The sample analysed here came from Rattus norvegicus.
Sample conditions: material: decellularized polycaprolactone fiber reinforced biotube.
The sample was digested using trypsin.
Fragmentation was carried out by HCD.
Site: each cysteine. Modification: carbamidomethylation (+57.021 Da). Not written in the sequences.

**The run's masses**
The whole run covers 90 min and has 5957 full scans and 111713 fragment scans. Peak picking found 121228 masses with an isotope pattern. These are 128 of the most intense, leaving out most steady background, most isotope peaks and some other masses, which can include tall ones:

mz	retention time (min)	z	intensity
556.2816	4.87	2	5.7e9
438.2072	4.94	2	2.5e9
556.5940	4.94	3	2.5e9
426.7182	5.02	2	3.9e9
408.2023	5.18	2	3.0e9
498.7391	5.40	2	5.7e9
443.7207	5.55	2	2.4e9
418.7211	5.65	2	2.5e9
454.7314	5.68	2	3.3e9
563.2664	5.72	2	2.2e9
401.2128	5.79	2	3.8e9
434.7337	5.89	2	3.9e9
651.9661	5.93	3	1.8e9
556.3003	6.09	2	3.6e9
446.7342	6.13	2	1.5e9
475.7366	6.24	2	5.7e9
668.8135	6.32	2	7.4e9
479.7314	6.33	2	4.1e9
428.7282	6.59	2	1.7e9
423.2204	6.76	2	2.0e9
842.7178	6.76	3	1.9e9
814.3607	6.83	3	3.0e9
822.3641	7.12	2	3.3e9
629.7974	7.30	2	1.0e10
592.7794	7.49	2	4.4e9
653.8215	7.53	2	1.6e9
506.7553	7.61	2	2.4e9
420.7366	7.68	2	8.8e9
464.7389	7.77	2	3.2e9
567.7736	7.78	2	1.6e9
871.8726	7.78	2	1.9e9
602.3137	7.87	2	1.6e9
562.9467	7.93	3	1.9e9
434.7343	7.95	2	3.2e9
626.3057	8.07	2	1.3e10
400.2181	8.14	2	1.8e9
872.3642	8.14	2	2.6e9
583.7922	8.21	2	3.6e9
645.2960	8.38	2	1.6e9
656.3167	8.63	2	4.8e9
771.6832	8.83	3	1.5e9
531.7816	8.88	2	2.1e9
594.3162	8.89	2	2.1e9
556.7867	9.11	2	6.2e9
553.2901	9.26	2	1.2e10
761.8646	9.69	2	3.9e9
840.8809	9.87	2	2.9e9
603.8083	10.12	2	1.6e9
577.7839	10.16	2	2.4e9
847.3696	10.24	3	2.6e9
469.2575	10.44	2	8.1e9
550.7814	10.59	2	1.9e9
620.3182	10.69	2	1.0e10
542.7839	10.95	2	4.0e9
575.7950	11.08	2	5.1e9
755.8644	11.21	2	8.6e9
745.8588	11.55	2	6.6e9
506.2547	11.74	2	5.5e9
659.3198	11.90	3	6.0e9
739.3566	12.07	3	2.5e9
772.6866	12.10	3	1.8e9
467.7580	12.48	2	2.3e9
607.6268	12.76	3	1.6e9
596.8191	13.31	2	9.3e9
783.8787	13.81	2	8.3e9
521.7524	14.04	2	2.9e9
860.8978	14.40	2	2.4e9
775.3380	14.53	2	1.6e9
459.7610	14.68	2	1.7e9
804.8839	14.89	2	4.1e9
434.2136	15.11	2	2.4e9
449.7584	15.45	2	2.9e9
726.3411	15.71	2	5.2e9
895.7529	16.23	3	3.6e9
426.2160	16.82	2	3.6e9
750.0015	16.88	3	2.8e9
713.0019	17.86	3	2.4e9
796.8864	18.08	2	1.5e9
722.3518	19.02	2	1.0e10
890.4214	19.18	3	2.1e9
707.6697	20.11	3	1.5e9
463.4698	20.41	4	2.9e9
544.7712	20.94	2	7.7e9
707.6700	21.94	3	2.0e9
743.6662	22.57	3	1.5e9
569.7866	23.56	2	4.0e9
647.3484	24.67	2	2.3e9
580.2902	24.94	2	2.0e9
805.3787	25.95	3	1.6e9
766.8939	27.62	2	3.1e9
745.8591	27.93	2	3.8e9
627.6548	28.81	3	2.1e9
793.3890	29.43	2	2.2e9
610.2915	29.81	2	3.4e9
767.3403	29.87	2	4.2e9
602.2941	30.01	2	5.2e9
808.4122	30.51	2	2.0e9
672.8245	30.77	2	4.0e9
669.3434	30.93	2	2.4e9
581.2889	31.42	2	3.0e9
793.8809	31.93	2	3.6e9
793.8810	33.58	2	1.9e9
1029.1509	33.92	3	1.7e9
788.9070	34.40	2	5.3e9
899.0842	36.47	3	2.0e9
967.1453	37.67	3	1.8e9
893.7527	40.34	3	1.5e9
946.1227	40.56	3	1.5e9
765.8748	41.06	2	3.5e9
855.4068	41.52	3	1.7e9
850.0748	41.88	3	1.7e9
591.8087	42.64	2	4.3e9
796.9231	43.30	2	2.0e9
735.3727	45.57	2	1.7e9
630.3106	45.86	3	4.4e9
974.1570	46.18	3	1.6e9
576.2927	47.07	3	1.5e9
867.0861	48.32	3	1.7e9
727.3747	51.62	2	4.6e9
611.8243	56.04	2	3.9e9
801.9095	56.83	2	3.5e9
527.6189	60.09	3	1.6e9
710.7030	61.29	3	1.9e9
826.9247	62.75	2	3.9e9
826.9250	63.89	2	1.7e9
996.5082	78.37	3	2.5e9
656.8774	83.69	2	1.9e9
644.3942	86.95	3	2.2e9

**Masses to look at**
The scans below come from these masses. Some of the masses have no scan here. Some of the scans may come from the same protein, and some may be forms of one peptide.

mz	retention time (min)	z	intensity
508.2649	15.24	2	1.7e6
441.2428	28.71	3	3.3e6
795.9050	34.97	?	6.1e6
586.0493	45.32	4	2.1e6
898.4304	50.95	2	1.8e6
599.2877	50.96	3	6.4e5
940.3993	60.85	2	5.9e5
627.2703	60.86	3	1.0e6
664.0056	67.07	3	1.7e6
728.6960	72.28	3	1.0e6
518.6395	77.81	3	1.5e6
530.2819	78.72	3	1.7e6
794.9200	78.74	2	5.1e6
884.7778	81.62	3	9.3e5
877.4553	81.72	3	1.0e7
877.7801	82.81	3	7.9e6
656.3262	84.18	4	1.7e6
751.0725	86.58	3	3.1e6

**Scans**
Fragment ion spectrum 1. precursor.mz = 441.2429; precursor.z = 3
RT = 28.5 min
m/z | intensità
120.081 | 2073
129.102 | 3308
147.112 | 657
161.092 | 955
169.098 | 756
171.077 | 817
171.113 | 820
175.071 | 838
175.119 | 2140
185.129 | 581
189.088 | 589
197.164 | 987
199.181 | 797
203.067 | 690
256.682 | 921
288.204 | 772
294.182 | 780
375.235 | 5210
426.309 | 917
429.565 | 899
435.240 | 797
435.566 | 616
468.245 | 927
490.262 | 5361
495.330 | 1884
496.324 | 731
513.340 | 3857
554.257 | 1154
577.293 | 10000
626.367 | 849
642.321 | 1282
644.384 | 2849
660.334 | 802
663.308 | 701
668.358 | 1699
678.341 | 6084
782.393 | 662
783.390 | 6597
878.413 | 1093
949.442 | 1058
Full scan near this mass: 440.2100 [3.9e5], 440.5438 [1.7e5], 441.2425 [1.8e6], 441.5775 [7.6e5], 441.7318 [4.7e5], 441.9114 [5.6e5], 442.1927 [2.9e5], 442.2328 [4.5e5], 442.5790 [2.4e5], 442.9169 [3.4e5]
Suggested sequence: KLIASMTSDSLR (prob. 99%)
From: a variant or close relative of Coagulation factor XIII A chain (F13a1, O08619)
Peak annotations: internal TS-CO = 161.09, internal TS-H2O = 171.08, internal SD-CO = 175.07, y(1) = 175.12, internal IA = 185.13, internal TS = 189.09, internal SD = 203.07, y(2) = 288.20, y(3) = 375.24, b(4) = 426.31, p-H2O+++ = 435.24, p-NH3+++ = 435.57, y(4) = 490.26, b(5)-H2O = 495.33, b(5) = 513.34, y(5) = 577.29, b(6)-H2O = 626.37, b(6) = 644.38, y(6)-H2O = 660.33, y(6) = 678.34, y(9)-H2O = 949.44

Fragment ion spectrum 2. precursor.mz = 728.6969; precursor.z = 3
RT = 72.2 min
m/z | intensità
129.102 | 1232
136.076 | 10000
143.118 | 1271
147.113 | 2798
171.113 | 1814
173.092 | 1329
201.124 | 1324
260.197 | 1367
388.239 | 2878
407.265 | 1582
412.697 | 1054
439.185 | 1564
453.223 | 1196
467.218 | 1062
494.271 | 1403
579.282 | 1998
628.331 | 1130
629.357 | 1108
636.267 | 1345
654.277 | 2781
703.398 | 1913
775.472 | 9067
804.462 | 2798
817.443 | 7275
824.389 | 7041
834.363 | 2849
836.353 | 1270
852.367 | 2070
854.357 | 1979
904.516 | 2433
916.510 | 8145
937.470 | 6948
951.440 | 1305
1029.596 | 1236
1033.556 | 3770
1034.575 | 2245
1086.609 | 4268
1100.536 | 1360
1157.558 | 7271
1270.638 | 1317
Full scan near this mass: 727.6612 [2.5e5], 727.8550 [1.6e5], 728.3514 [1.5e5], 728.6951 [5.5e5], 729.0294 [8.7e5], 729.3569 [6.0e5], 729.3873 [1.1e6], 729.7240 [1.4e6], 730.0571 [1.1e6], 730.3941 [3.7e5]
Suggested sequence: EAPPEDQSPTVEEPTGLFLK (prob. 90%)
From: Myosin-binding protein C, fast-type (Mybpc2, A6JAQ4)
Peak annotations: y(1)-H2O = 129.10, y(1) = 147.11, a(2) = 173.09, y(2) = 260.20, y(7)++ = 388.24, y(3) = 407.27, internal PPED = 439.19, internal PPEDQS = 654.28, y(7) = 775.47, b(8) = 854.36, y(8) = 904.52, y(9) = 1033.56

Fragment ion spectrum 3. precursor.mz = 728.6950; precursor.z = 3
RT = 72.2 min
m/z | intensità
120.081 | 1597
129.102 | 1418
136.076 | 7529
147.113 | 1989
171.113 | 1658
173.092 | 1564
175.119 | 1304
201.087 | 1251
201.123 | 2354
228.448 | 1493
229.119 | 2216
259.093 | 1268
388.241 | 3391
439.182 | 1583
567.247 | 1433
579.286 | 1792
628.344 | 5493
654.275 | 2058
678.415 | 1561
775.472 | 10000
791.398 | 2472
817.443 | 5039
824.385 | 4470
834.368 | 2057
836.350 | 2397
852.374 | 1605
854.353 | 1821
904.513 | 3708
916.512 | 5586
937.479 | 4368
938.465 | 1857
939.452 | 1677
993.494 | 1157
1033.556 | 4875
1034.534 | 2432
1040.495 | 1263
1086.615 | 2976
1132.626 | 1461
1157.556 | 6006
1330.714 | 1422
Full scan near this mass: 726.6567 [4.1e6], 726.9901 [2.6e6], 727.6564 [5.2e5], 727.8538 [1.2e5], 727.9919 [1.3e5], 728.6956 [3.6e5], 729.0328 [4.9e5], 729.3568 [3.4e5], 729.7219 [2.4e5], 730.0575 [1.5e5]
Same precursor as scan 2 and at about the same time. Shared peaks include scan 2's b(8), y(1), y(7), y(7)++, y(8) and y(9).
Suggested sequence: EAPPEDQSPTVEEPTGLFLK (prob. 90%)
From: Myosin-binding protein C, fast-type (Mybpc2, A6JAQ4)
Peak annotations: imm. F = 120.08, y(1)-H2O = 129.10, y(1) = 147.11, a(2) = 173.09, b(2) = 201.09, y(7)++ = 388.24, internal PPED = 439.18, internal PPEDQS = 654.28, y(6) = 678.42, y(7) = 775.47, b(8)-H2O = 836.35, b(8) = 854.35, y(8) = 904.51, y(9) = 1033.56, y(10) = 1132.63, y(12) = 1330.71

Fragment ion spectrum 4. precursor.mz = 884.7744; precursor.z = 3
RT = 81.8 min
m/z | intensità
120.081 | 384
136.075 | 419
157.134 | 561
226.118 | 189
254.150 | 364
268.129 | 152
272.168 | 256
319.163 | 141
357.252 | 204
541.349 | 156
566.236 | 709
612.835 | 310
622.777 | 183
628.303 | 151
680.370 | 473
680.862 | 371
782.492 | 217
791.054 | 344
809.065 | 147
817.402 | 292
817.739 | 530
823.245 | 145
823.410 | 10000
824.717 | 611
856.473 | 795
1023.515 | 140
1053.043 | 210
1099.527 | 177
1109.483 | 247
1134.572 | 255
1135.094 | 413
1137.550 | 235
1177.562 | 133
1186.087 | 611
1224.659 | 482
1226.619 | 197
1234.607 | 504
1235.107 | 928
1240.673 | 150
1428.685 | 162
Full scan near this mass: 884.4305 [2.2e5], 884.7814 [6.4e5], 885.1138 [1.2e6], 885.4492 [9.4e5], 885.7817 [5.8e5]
Suggested sequence: AIPPNNSNAAEVDLPTEDLQGLVPR, carrying a sodium ion in place of a proton (+21.982 Da) at an undetermined site (prob. 40%); or anything else (prob. 60%)
From: a variant or close relative of Coagulation factor XIII A chain (F13a1, O08619), if the peptide is right
Peak annotations: a(2) = 157.13, y(2) = 272.17, y(5) = 541.35, y(11)++ = 612.84, y(7) = 782.49, y(22)+++ = 791.05, y(23)+++ = 823.41, y(19)++ = 1023.52, y(21)++ = 1137.55, y(22)-NH3++ = 1177.56, y(22)++ = 1186.09, y(11) = 1224.66, y(23)++ = 1234.61, y(23)++ 13C = 1235.11, b(14) = 1428.69

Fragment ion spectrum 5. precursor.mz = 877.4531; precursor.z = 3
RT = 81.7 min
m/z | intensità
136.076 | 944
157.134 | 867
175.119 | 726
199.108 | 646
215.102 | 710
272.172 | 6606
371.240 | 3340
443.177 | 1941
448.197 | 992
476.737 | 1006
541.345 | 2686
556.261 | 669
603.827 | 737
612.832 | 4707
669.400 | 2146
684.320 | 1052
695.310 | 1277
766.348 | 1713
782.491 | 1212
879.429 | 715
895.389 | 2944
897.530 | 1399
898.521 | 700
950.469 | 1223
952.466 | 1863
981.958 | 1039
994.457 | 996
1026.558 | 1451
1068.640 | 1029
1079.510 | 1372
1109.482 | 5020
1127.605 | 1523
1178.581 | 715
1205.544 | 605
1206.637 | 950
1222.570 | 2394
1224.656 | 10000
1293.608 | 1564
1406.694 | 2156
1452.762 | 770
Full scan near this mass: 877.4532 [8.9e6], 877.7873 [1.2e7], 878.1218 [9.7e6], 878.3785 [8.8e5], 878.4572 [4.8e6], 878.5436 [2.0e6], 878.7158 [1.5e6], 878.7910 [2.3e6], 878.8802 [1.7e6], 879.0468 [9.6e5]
Suggested sequence: AIPPNNSNAAEVDLPTEDLQGLVPR (prob. 99%)
From: a variant or close relative of Coagulation factor XIII A chain (F13a1, O08619)
Peak annotations: a(2) = 157.13, y(1) = 175.12, internal PT = 199.11, internal VD = 215.10, y(2) = 272.17, y(3) = 371.24, internal PTED = 443.18, y(5) = 541.35, internal PTEDL = 556.26, y(11)-H2O++ = 603.83, y(11)++ = 612.83, y(6) = 669.40, internal PTEDLQ = 684.32, y(7) = 782.49, b(9) = 879.43, b(10) = 950.47, y(9) = 1026.56, b(11) = 1079.51, y(10) = 1127.61, b(12) = 1178.58, y(11)-H2O = 1206.64, y(11) = 1224.66, b(13) = 1293.61, b(14) = 1406.69, y(13) = 1452.76

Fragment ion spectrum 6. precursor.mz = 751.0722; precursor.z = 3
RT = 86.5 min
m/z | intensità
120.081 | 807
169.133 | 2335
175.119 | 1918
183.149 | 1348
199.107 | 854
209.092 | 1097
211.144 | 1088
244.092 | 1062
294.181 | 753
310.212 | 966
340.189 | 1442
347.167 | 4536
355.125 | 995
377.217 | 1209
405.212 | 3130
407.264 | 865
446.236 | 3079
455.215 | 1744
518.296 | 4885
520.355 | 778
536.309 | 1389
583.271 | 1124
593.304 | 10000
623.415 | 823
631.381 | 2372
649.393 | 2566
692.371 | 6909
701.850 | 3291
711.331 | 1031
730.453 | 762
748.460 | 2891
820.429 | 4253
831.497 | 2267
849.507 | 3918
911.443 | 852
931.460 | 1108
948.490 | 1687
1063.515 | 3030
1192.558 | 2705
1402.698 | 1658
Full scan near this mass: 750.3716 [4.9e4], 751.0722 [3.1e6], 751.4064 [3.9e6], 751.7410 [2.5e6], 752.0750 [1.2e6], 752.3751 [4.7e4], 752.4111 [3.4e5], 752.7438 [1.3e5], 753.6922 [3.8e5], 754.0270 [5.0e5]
Suggested sequence: EPPVLIVTPLEDQQVFVGDR (prob. 99%)
From: Myosin-binding protein C, fast-type (Mybpc2, A6JAQ4)
Peak annotations: imm. F = 120.08, y(1) = 175.12, internal PL-CO = 183.15, a(2) = 199.11, b(2)-H2O = 209.09, internal PL = 211.14, internal DQ = 244.09, internal PPV = 294.18, internal PVL = 310.21, internal PLE = 340.19, y(3) = 347.17, b(4)-H2O = 405.21, internal PPVL = 407.26, y(4) = 446.24, internal PLED = 455.22, b(5)-H2O = 518.30, b(5) = 536.31, internal PLEDQ = 583.27, y(5) = 593.30, internal PVLIVT = 623.42, b(6)-H2O = 631.38, b(6) = 649.39, y(6) = 692.37, y(12)++ = 701.85, internal PLEDQQ = 711.33, b(7)-H2O = 730.45, b(7) = 748.46, y(7) = 820.43, b(8)-H2O = 831.50, b(8) = 849.51, y(8)-NH3 = 931.46, y(8) = 948.49, y(9) = 1063.52, y(10) = 1192.56, y(12) = 1402.70

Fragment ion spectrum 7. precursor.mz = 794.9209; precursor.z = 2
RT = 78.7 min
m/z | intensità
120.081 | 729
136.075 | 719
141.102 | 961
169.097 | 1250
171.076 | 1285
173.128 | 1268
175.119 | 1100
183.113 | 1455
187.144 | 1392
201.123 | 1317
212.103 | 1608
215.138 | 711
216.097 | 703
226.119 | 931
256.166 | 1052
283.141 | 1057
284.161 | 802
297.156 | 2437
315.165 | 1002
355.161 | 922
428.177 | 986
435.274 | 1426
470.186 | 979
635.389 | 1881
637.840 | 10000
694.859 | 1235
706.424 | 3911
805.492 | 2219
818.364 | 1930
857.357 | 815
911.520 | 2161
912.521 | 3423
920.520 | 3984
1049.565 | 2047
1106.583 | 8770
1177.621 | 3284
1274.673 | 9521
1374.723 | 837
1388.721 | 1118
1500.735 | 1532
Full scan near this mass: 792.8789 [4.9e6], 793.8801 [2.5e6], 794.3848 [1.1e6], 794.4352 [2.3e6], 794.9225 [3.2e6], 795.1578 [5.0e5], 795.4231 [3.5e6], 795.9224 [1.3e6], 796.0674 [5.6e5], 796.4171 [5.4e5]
Suggested sequence: VTNPAGEDVASIFLR (prob. 99%)
From: Myosin-binding protein C, fast-type (Mybpc2, A6JAQ4)
Peak annotations: imm. F = 120.08, internal PA-CO = 141.10, internal PA = 169.10, a(2) = 173.13, y(1) = 175.12, b(2)-H2O = 183.11, b(2) = 201.12, internal NP = 212.10, internal TN = 216.10, internal PAG = 226.12, internal NPA = 283.14, b(3)-H2O = 297.16, b(3) = 315.17, internal PAGE = 355.16, y(3) = 435.27, internal PAGED = 470.19, y(5) = 635.39, y(12)++ = 637.84, y(13)++ = 694.86, y(6) = 706.42, y(7) = 805.49, y(8) = 920.52, y(9) = 1049.57, y(10) = 1106.58, y(11) = 1177.62, y(12) = 1274.67, y(13) = 1388.72

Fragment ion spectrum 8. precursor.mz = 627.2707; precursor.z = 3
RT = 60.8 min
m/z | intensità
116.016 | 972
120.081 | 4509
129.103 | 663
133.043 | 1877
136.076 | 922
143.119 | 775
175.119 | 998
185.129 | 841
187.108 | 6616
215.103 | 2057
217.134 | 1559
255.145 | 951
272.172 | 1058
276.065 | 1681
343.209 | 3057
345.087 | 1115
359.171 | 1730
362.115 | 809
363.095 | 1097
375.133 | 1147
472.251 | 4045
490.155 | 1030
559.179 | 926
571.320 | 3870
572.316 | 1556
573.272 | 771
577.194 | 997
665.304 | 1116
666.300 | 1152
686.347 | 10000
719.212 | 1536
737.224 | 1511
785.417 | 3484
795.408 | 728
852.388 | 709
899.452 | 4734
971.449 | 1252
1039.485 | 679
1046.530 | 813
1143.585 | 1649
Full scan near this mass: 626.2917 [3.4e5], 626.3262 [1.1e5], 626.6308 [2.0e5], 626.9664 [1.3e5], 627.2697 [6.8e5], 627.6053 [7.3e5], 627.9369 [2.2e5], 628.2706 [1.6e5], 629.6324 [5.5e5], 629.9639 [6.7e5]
Suggested sequence: DVCDSCPFNVDVEAPR (prob. 99%)
From: Myosin-binding protein C, fast-type (Mybpc2, A6JAQ4)
Peak annotations: imm. F = 120.08, imm. C(cam) = 133.04, y(1) = 175.12, a(2) = 187.11, b(2) = 215.10, y(2)-NH3 = 255.15, y(2) = 272.17, internal CD = 276.07, y(3) = 343.21, internal CDS-H2O = 345.09, internal PFN = 359.17, internal CDS = 363.10, b(3) = 375.13, y(4) = 472.25, b(4) = 490.16, b(5)-H2O = 559.18, y(5) = 571.32, b(5) = 577.19, y(6) = 686.35, b(6)-H2O = 719.21, b(6) = 737.22, y(7) = 785.42, y(8) = 899.45, y(9) = 1046.53, y(10) = 1143.59

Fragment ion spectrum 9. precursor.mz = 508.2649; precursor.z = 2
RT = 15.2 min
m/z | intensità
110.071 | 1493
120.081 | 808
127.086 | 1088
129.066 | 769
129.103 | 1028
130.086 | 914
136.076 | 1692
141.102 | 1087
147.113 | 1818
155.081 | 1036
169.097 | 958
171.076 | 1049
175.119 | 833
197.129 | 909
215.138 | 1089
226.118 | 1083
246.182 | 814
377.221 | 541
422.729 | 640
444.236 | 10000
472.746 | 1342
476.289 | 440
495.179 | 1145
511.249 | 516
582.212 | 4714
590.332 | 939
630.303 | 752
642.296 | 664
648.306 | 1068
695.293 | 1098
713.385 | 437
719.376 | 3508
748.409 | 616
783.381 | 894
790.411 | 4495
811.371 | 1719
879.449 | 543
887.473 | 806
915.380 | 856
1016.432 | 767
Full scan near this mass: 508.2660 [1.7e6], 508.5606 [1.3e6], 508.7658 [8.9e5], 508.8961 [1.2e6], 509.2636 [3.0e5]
Suggested sequence: AGPAENVMVK (prob. 99%)
From: Myosin-binding protein C, fast-type (Mybpc2, A6JAQ4)
Peak annotations: internal GP-CO = 127.09, b(2) = 129.07, y(1)-H2O = 129.10, y(1)-NH3 = 130.09, internal PA-CO = 141.10, y(1) = 147.11, internal GP = 155.08, internal PA = 169.10, b(3) = 226.12, y(2) = 246.18, y(3) = 377.22, y(8)++ = 444.24, y(9)++ = 472.75, y(4) = 476.29, internal PAENV = 511.25, y(5) = 590.33, y(6) = 719.38, y(7) = 790.41, y(8) = 887.47
Likely interfering peptide: ELAGHTGYLSCCR (3+), giving y(1) = 175.12, y(3) = 495.18, y(4) = 582.21, y(5) = 695.29, y(7) = 915.38, y(8) = 1016.43

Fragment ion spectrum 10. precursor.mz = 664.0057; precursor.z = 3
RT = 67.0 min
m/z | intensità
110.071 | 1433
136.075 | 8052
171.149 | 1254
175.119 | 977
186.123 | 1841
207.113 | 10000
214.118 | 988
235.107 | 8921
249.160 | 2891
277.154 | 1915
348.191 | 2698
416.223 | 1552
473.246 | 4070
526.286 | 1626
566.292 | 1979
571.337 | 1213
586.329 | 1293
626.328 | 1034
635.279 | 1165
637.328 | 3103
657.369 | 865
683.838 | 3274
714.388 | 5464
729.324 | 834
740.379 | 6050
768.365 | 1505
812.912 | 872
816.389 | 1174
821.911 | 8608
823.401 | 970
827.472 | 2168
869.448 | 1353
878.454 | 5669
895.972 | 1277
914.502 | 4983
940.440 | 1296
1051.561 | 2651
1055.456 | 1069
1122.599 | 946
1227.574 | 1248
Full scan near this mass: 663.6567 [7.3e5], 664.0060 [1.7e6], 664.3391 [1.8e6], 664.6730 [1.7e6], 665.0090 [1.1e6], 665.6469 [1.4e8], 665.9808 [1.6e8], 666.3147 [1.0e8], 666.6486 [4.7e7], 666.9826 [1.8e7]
Suggested sequence: AYLYLDEAHSIGALGPSGR (prob. 99%)
From: Serine palmitoyltransferase 2 (Sptlc2, Q3B7D2)
Peak annotations: imm. H = 110.07, imm. Y = 136.08, y(1) = 175.12, a(2) = 207.11, b(2) = 235.11, internal YL-CO = 249.16, internal YL = 277.15, b(3) = 348.19, y(4) = 416.22, y(5) = 473.25, y(11)++ = 526.29, y(6) = 586.33, y(13)++ = 626.33, y(7) = 657.37, y(14)++ = 683.84, y(8) = 714.39, y(15)++ = 740.38, y(16)-H2O++ = 812.91, y(16)++ = 821.91, y(9) = 827.47, y(17)-H2O++ = 869.45, y(17)++ = 878.45, y(10) = 914.50, y(11) = 1051.56, y(12) = 1122.60

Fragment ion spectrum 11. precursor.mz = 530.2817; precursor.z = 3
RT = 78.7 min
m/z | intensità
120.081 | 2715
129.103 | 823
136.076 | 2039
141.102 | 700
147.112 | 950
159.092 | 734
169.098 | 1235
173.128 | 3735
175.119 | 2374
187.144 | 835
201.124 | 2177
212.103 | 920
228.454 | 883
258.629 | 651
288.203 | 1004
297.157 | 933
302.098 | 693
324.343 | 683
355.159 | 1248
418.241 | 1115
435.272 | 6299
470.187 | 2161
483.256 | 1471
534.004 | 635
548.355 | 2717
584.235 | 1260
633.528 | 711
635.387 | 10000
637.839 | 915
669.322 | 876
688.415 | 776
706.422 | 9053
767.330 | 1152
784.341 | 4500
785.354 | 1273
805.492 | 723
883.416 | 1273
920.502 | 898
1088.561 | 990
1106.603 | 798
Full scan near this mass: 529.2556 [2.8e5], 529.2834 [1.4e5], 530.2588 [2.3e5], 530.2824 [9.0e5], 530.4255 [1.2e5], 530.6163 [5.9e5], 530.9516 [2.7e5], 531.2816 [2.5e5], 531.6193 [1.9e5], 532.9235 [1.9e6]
The same neutral mass as scan 7, in a different charge state and at about the same time. Recurring here: scan 7's b(2), y(1), y(3), y(5), y(6), y(7) and y(12)++.
Suggested sequence: VTNPAGEDVASIFLR (prob. 99%)
From: Myosin-binding protein C, fast-type (Mybpc2, A6JAQ4)
Peak annotations: imm. F = 120.08, internal PA-CO = 141.10, internal PA = 169.10, a(2) = 173.13, y(1) = 175.12, b(2) = 201.12, internal NP = 212.10, y(2) = 288.20, b(3)-H2O = 297.16, internal GED = 302.10, internal PAGE = 355.16, y(3)-NH3 = 418.24, y(3) = 435.27, internal PAGED = 470.19, b(5) = 483.26, y(4) = 548.36, y(5) = 635.39, y(12)++ = 637.84, b(7) = 669.32, y(6)-H2O = 688.42, y(6) = 706.42, b(8)-NH3 = 767.33, b(8) = 784.34, y(7) = 805.49, b(9) = 883.42, y(10)-H2O = 1088.56

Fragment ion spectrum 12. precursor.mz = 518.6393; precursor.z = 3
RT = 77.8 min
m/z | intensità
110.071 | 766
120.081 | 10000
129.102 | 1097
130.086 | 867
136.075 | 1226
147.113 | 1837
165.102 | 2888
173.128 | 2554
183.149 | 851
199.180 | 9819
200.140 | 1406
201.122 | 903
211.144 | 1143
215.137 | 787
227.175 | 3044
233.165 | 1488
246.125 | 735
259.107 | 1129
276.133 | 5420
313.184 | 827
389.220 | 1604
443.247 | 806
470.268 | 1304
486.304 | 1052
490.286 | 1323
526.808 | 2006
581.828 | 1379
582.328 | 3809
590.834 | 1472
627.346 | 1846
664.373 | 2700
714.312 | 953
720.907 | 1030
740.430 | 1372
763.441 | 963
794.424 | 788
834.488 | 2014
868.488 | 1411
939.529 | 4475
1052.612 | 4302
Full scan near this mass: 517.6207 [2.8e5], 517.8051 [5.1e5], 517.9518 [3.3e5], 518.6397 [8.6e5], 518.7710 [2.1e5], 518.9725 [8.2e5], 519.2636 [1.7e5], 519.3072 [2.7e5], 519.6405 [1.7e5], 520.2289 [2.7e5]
Suggested sequence: LLFQLAQLHTLEK (prob. 99%)
From: MAU2 chromatid cohesion factor homolog (Mau2, D3Z8G8)
Peak annotations: imm. H = 110.07, imm. F = 120.08, y(1)-H2O = 129.10, y(1)-NH3 = 130.09, y(1) = 147.11, a(2) = 199.18, internal TL = 215.14, b(2) = 227.18, internal FQ = 276.13, internal QLA = 313.18, internal LFQ = 389.22, y(11)+++ = 443.25, y(8)++ = 470.27, y(4) = 490.29, y(9)++ = 526.81, y(10)-H2O++ = 581.83, y(10)-NH3++ = 582.33, y(10)++ = 590.83, y(5) = 627.35, y(11)++ = 664.37, y(12)++ = 720.91, y(6) = 740.43, y(7) = 868.49, y(8) = 939.53, y(9) = 1052.61

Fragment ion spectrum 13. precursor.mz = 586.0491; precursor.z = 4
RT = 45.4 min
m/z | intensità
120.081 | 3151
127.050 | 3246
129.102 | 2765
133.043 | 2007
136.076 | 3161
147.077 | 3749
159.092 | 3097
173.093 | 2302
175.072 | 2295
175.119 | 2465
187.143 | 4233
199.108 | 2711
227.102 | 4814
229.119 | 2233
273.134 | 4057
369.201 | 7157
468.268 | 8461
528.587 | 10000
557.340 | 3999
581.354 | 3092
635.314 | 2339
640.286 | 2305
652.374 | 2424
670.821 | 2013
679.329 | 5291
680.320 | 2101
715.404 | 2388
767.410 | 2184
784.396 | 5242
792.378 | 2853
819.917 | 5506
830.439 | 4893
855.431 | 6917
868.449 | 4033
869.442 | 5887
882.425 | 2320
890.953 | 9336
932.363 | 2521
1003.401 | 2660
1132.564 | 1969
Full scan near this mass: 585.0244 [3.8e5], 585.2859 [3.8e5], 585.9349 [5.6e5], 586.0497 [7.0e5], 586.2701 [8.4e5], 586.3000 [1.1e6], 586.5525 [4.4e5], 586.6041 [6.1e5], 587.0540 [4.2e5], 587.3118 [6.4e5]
Suggested sequence: SSTATIAAAGQIHHITEN(deam)GGLYK (prob. 70%); or anything else (prob. 30%)
From: Serine palmitoyltransferase 2 (Sptlc2, Q3B7D2), if the peptide is right
Peak annotations: y(1)-H2O = 129.10, imm. Y = 136.08, a(2) = 147.08, b(2) = 175.07, y(11)++ = 635.31, y(14)++ = 784.40, y(15)++ = 819.92, y(16)++ = 855.43, y(8) = 882.43, y(17)++ = 890.95, y(10) = 1132.56

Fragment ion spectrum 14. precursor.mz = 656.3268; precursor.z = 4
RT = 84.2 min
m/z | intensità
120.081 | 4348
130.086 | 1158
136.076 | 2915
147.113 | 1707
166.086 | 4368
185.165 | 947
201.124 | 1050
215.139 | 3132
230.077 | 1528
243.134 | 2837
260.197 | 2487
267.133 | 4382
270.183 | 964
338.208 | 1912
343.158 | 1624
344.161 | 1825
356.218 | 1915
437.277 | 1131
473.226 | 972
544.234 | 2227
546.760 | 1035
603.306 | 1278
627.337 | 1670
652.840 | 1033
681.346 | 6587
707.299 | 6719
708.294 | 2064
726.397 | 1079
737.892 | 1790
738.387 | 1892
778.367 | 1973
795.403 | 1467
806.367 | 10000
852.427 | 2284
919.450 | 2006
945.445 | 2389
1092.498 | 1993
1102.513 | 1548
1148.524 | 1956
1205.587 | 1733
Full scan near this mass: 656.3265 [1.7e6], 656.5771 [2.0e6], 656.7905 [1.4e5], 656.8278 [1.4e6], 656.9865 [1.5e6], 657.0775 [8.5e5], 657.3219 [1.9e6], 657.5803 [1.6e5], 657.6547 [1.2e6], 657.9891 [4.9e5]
Suggested sequence: EREEYVLNDIGVIFHGDFNDIK (prob. 99%)
From: a variant or close relative of Coagulation factor XIII A chain (F13a1, O08619)
Peak annotations: imm. F = 120.08, y(1)-NH3 = 130.09, imm. Y = 136.08, y(1) = 147.11, internal ND = 230.08, y(2) = 260.20, internal IGV = 270.18, y(8)++ = 473.23, b(4) = 544.23, y(9)++ = 546.76, y(10)++ = 603.31, y(11)++ = 652.84, y(12)++ = 681.35, b(5) = 707.30, y(13)++ = 737.89, y(13)++ 13C = 738.39, y(14)++ = 795.40, b(6) = 806.37, y(15)++ = 852.43, b(7) = 919.45, y(8) = 945.45, b(9) = 1148.52, y(10) = 1205.59

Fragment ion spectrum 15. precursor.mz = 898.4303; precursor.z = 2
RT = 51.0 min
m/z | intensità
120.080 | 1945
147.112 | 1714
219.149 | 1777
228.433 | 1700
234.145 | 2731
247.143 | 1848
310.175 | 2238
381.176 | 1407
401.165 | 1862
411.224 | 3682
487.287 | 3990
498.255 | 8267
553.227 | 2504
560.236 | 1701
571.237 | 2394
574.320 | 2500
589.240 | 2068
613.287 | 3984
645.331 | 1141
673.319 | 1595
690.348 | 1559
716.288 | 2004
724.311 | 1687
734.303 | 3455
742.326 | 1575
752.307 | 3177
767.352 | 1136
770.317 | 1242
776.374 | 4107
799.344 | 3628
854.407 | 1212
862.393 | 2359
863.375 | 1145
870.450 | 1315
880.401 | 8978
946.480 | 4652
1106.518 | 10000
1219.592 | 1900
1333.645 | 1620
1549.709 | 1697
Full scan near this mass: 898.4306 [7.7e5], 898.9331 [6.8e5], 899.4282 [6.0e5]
Suggested sequence: VFSENICGLSDSPGVSK (prob. 99%)
From: Myosin-binding protein C, fast-type (Mybpc2, A6JAQ4)
Peak annotations: imm. F = 120.08, y(1) = 147.11, a(2) = 219.15, y(2) = 234.15, b(2) = 247.14, y(5) = 487.29, b(5)-NH3 = 560.24, y(6) = 574.32, b(6)-NH3 = 673.32, b(6) = 690.35, y(8) = 776.37, y(10) = 946.48, y(11) = 1106.52, y(12) = 1219.59, y(13) = 1333.65, y(15) = 1549.71

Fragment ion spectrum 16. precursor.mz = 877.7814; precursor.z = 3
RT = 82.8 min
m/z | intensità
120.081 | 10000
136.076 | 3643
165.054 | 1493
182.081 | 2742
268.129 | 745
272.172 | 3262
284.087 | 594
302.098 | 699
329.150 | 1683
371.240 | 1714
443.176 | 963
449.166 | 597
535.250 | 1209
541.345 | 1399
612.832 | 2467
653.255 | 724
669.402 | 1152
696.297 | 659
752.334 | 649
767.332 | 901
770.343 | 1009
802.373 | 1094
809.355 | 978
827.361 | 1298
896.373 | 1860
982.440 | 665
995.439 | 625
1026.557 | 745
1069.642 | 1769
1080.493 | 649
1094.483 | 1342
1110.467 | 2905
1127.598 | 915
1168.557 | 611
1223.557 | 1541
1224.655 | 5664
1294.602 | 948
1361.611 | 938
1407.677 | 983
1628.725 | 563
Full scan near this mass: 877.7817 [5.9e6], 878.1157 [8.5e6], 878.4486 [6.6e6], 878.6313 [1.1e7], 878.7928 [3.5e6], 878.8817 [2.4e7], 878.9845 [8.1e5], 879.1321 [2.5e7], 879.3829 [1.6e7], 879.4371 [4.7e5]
Suggested sequence: AIPPNNSN(deam)AAEVDLPTEDLQGLVPR (prob. 30%); or AIPPNN(deam)SNAAEVDLPTEDLQGLVPR (prob. 30%); or AIPPN(deam)NSNAAEVDLPTEDLQGLVPR (prob. 30%); or anything else (prob. 10%)
From: a variant or close relative of Coagulation factor XIII A chain (F13a1, O08619)
Peak annotations for the leading candidate: y(2) = 272.17, y(3) = 371.24, internal PTED = 443.18, y(5) = 541.35, y(11)++ = 612.83, y(6) = 669.40, y(9) = 1026.56, b(11) = 1080.49, y(10) = 1127.60, y(11) = 1224.66, b(13) = 1294.60, b(14) = 1407.68

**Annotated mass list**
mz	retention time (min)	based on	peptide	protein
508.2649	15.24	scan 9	AGPAENVMVK	Mybpc2
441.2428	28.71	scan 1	KLIASMTSDSLR	a variant or close relative of F13a1
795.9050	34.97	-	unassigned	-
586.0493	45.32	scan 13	SSTATIAAAGQIHHITEN(deam)GGLYK (uncertain)	Sptlc2, if the peptide is right
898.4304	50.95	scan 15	VFSENICGLSDSPGVSK	Mybpc2
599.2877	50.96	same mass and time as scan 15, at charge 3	VFSENICGLSDSPGVSK	Mybpc2
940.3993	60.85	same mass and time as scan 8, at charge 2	DVCDSCPFNVDVEAPR	Mybpc2
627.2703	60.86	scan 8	DVCDSCPFNVDVEAPR	Mybpc2
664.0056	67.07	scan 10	AYLYLDEAHSIGALGPSGR	Sptlc2
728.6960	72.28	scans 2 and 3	EAPPEDQSPTVEEPTGLFLK	Mybpc2
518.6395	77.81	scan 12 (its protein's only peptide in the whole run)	LLFQLAQLHTLEK	Mau2 (rests on one peptide)
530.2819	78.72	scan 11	VTNPAGEDVASIFLR	Mybpc2
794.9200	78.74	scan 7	VTNPAGEDVASIFLR	Mybpc2
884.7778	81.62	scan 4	AIPPNNSNAAEVDLPTEDLQGLVPR, carrying a sodium ion in place of a proton (+21.982 Da) at an undetermined site (only a guess)	a variant or close relative of F13a1, if the peptide is right
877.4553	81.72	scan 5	AIPPNNSNAAEVDLPTEDLQGLVPR	a variant or close relative of F13a1
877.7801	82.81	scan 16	AIPPNNSN(deam)AAEVDLPTEDLQGLVPR (site uncertain)	a variant or close relative of F13a1
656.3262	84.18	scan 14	EREEYVLNDIGVIFHGDFNDIK	a variant or close relative of F13a1
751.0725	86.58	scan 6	EPPVLIVTPLEDQQVFVGDR	Mybpc2

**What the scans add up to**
- Scans 1, 5, 14 and 16: 3 peptides of Coagulation factor XIII A chain (F13a1, O08619) or of its close relatives. Scan 4 may belong here too.
- Scans 2, 3, 6, 7, 8, 9, 11 and 15: 6 peptides of Myosin-binding protein C, fast-type (Mybpc2, A6JAQ4). These scans cover residues 35-54, 155-170, 355-374, 632-646, 945-954 and 1018-1034 of its 1153 residues.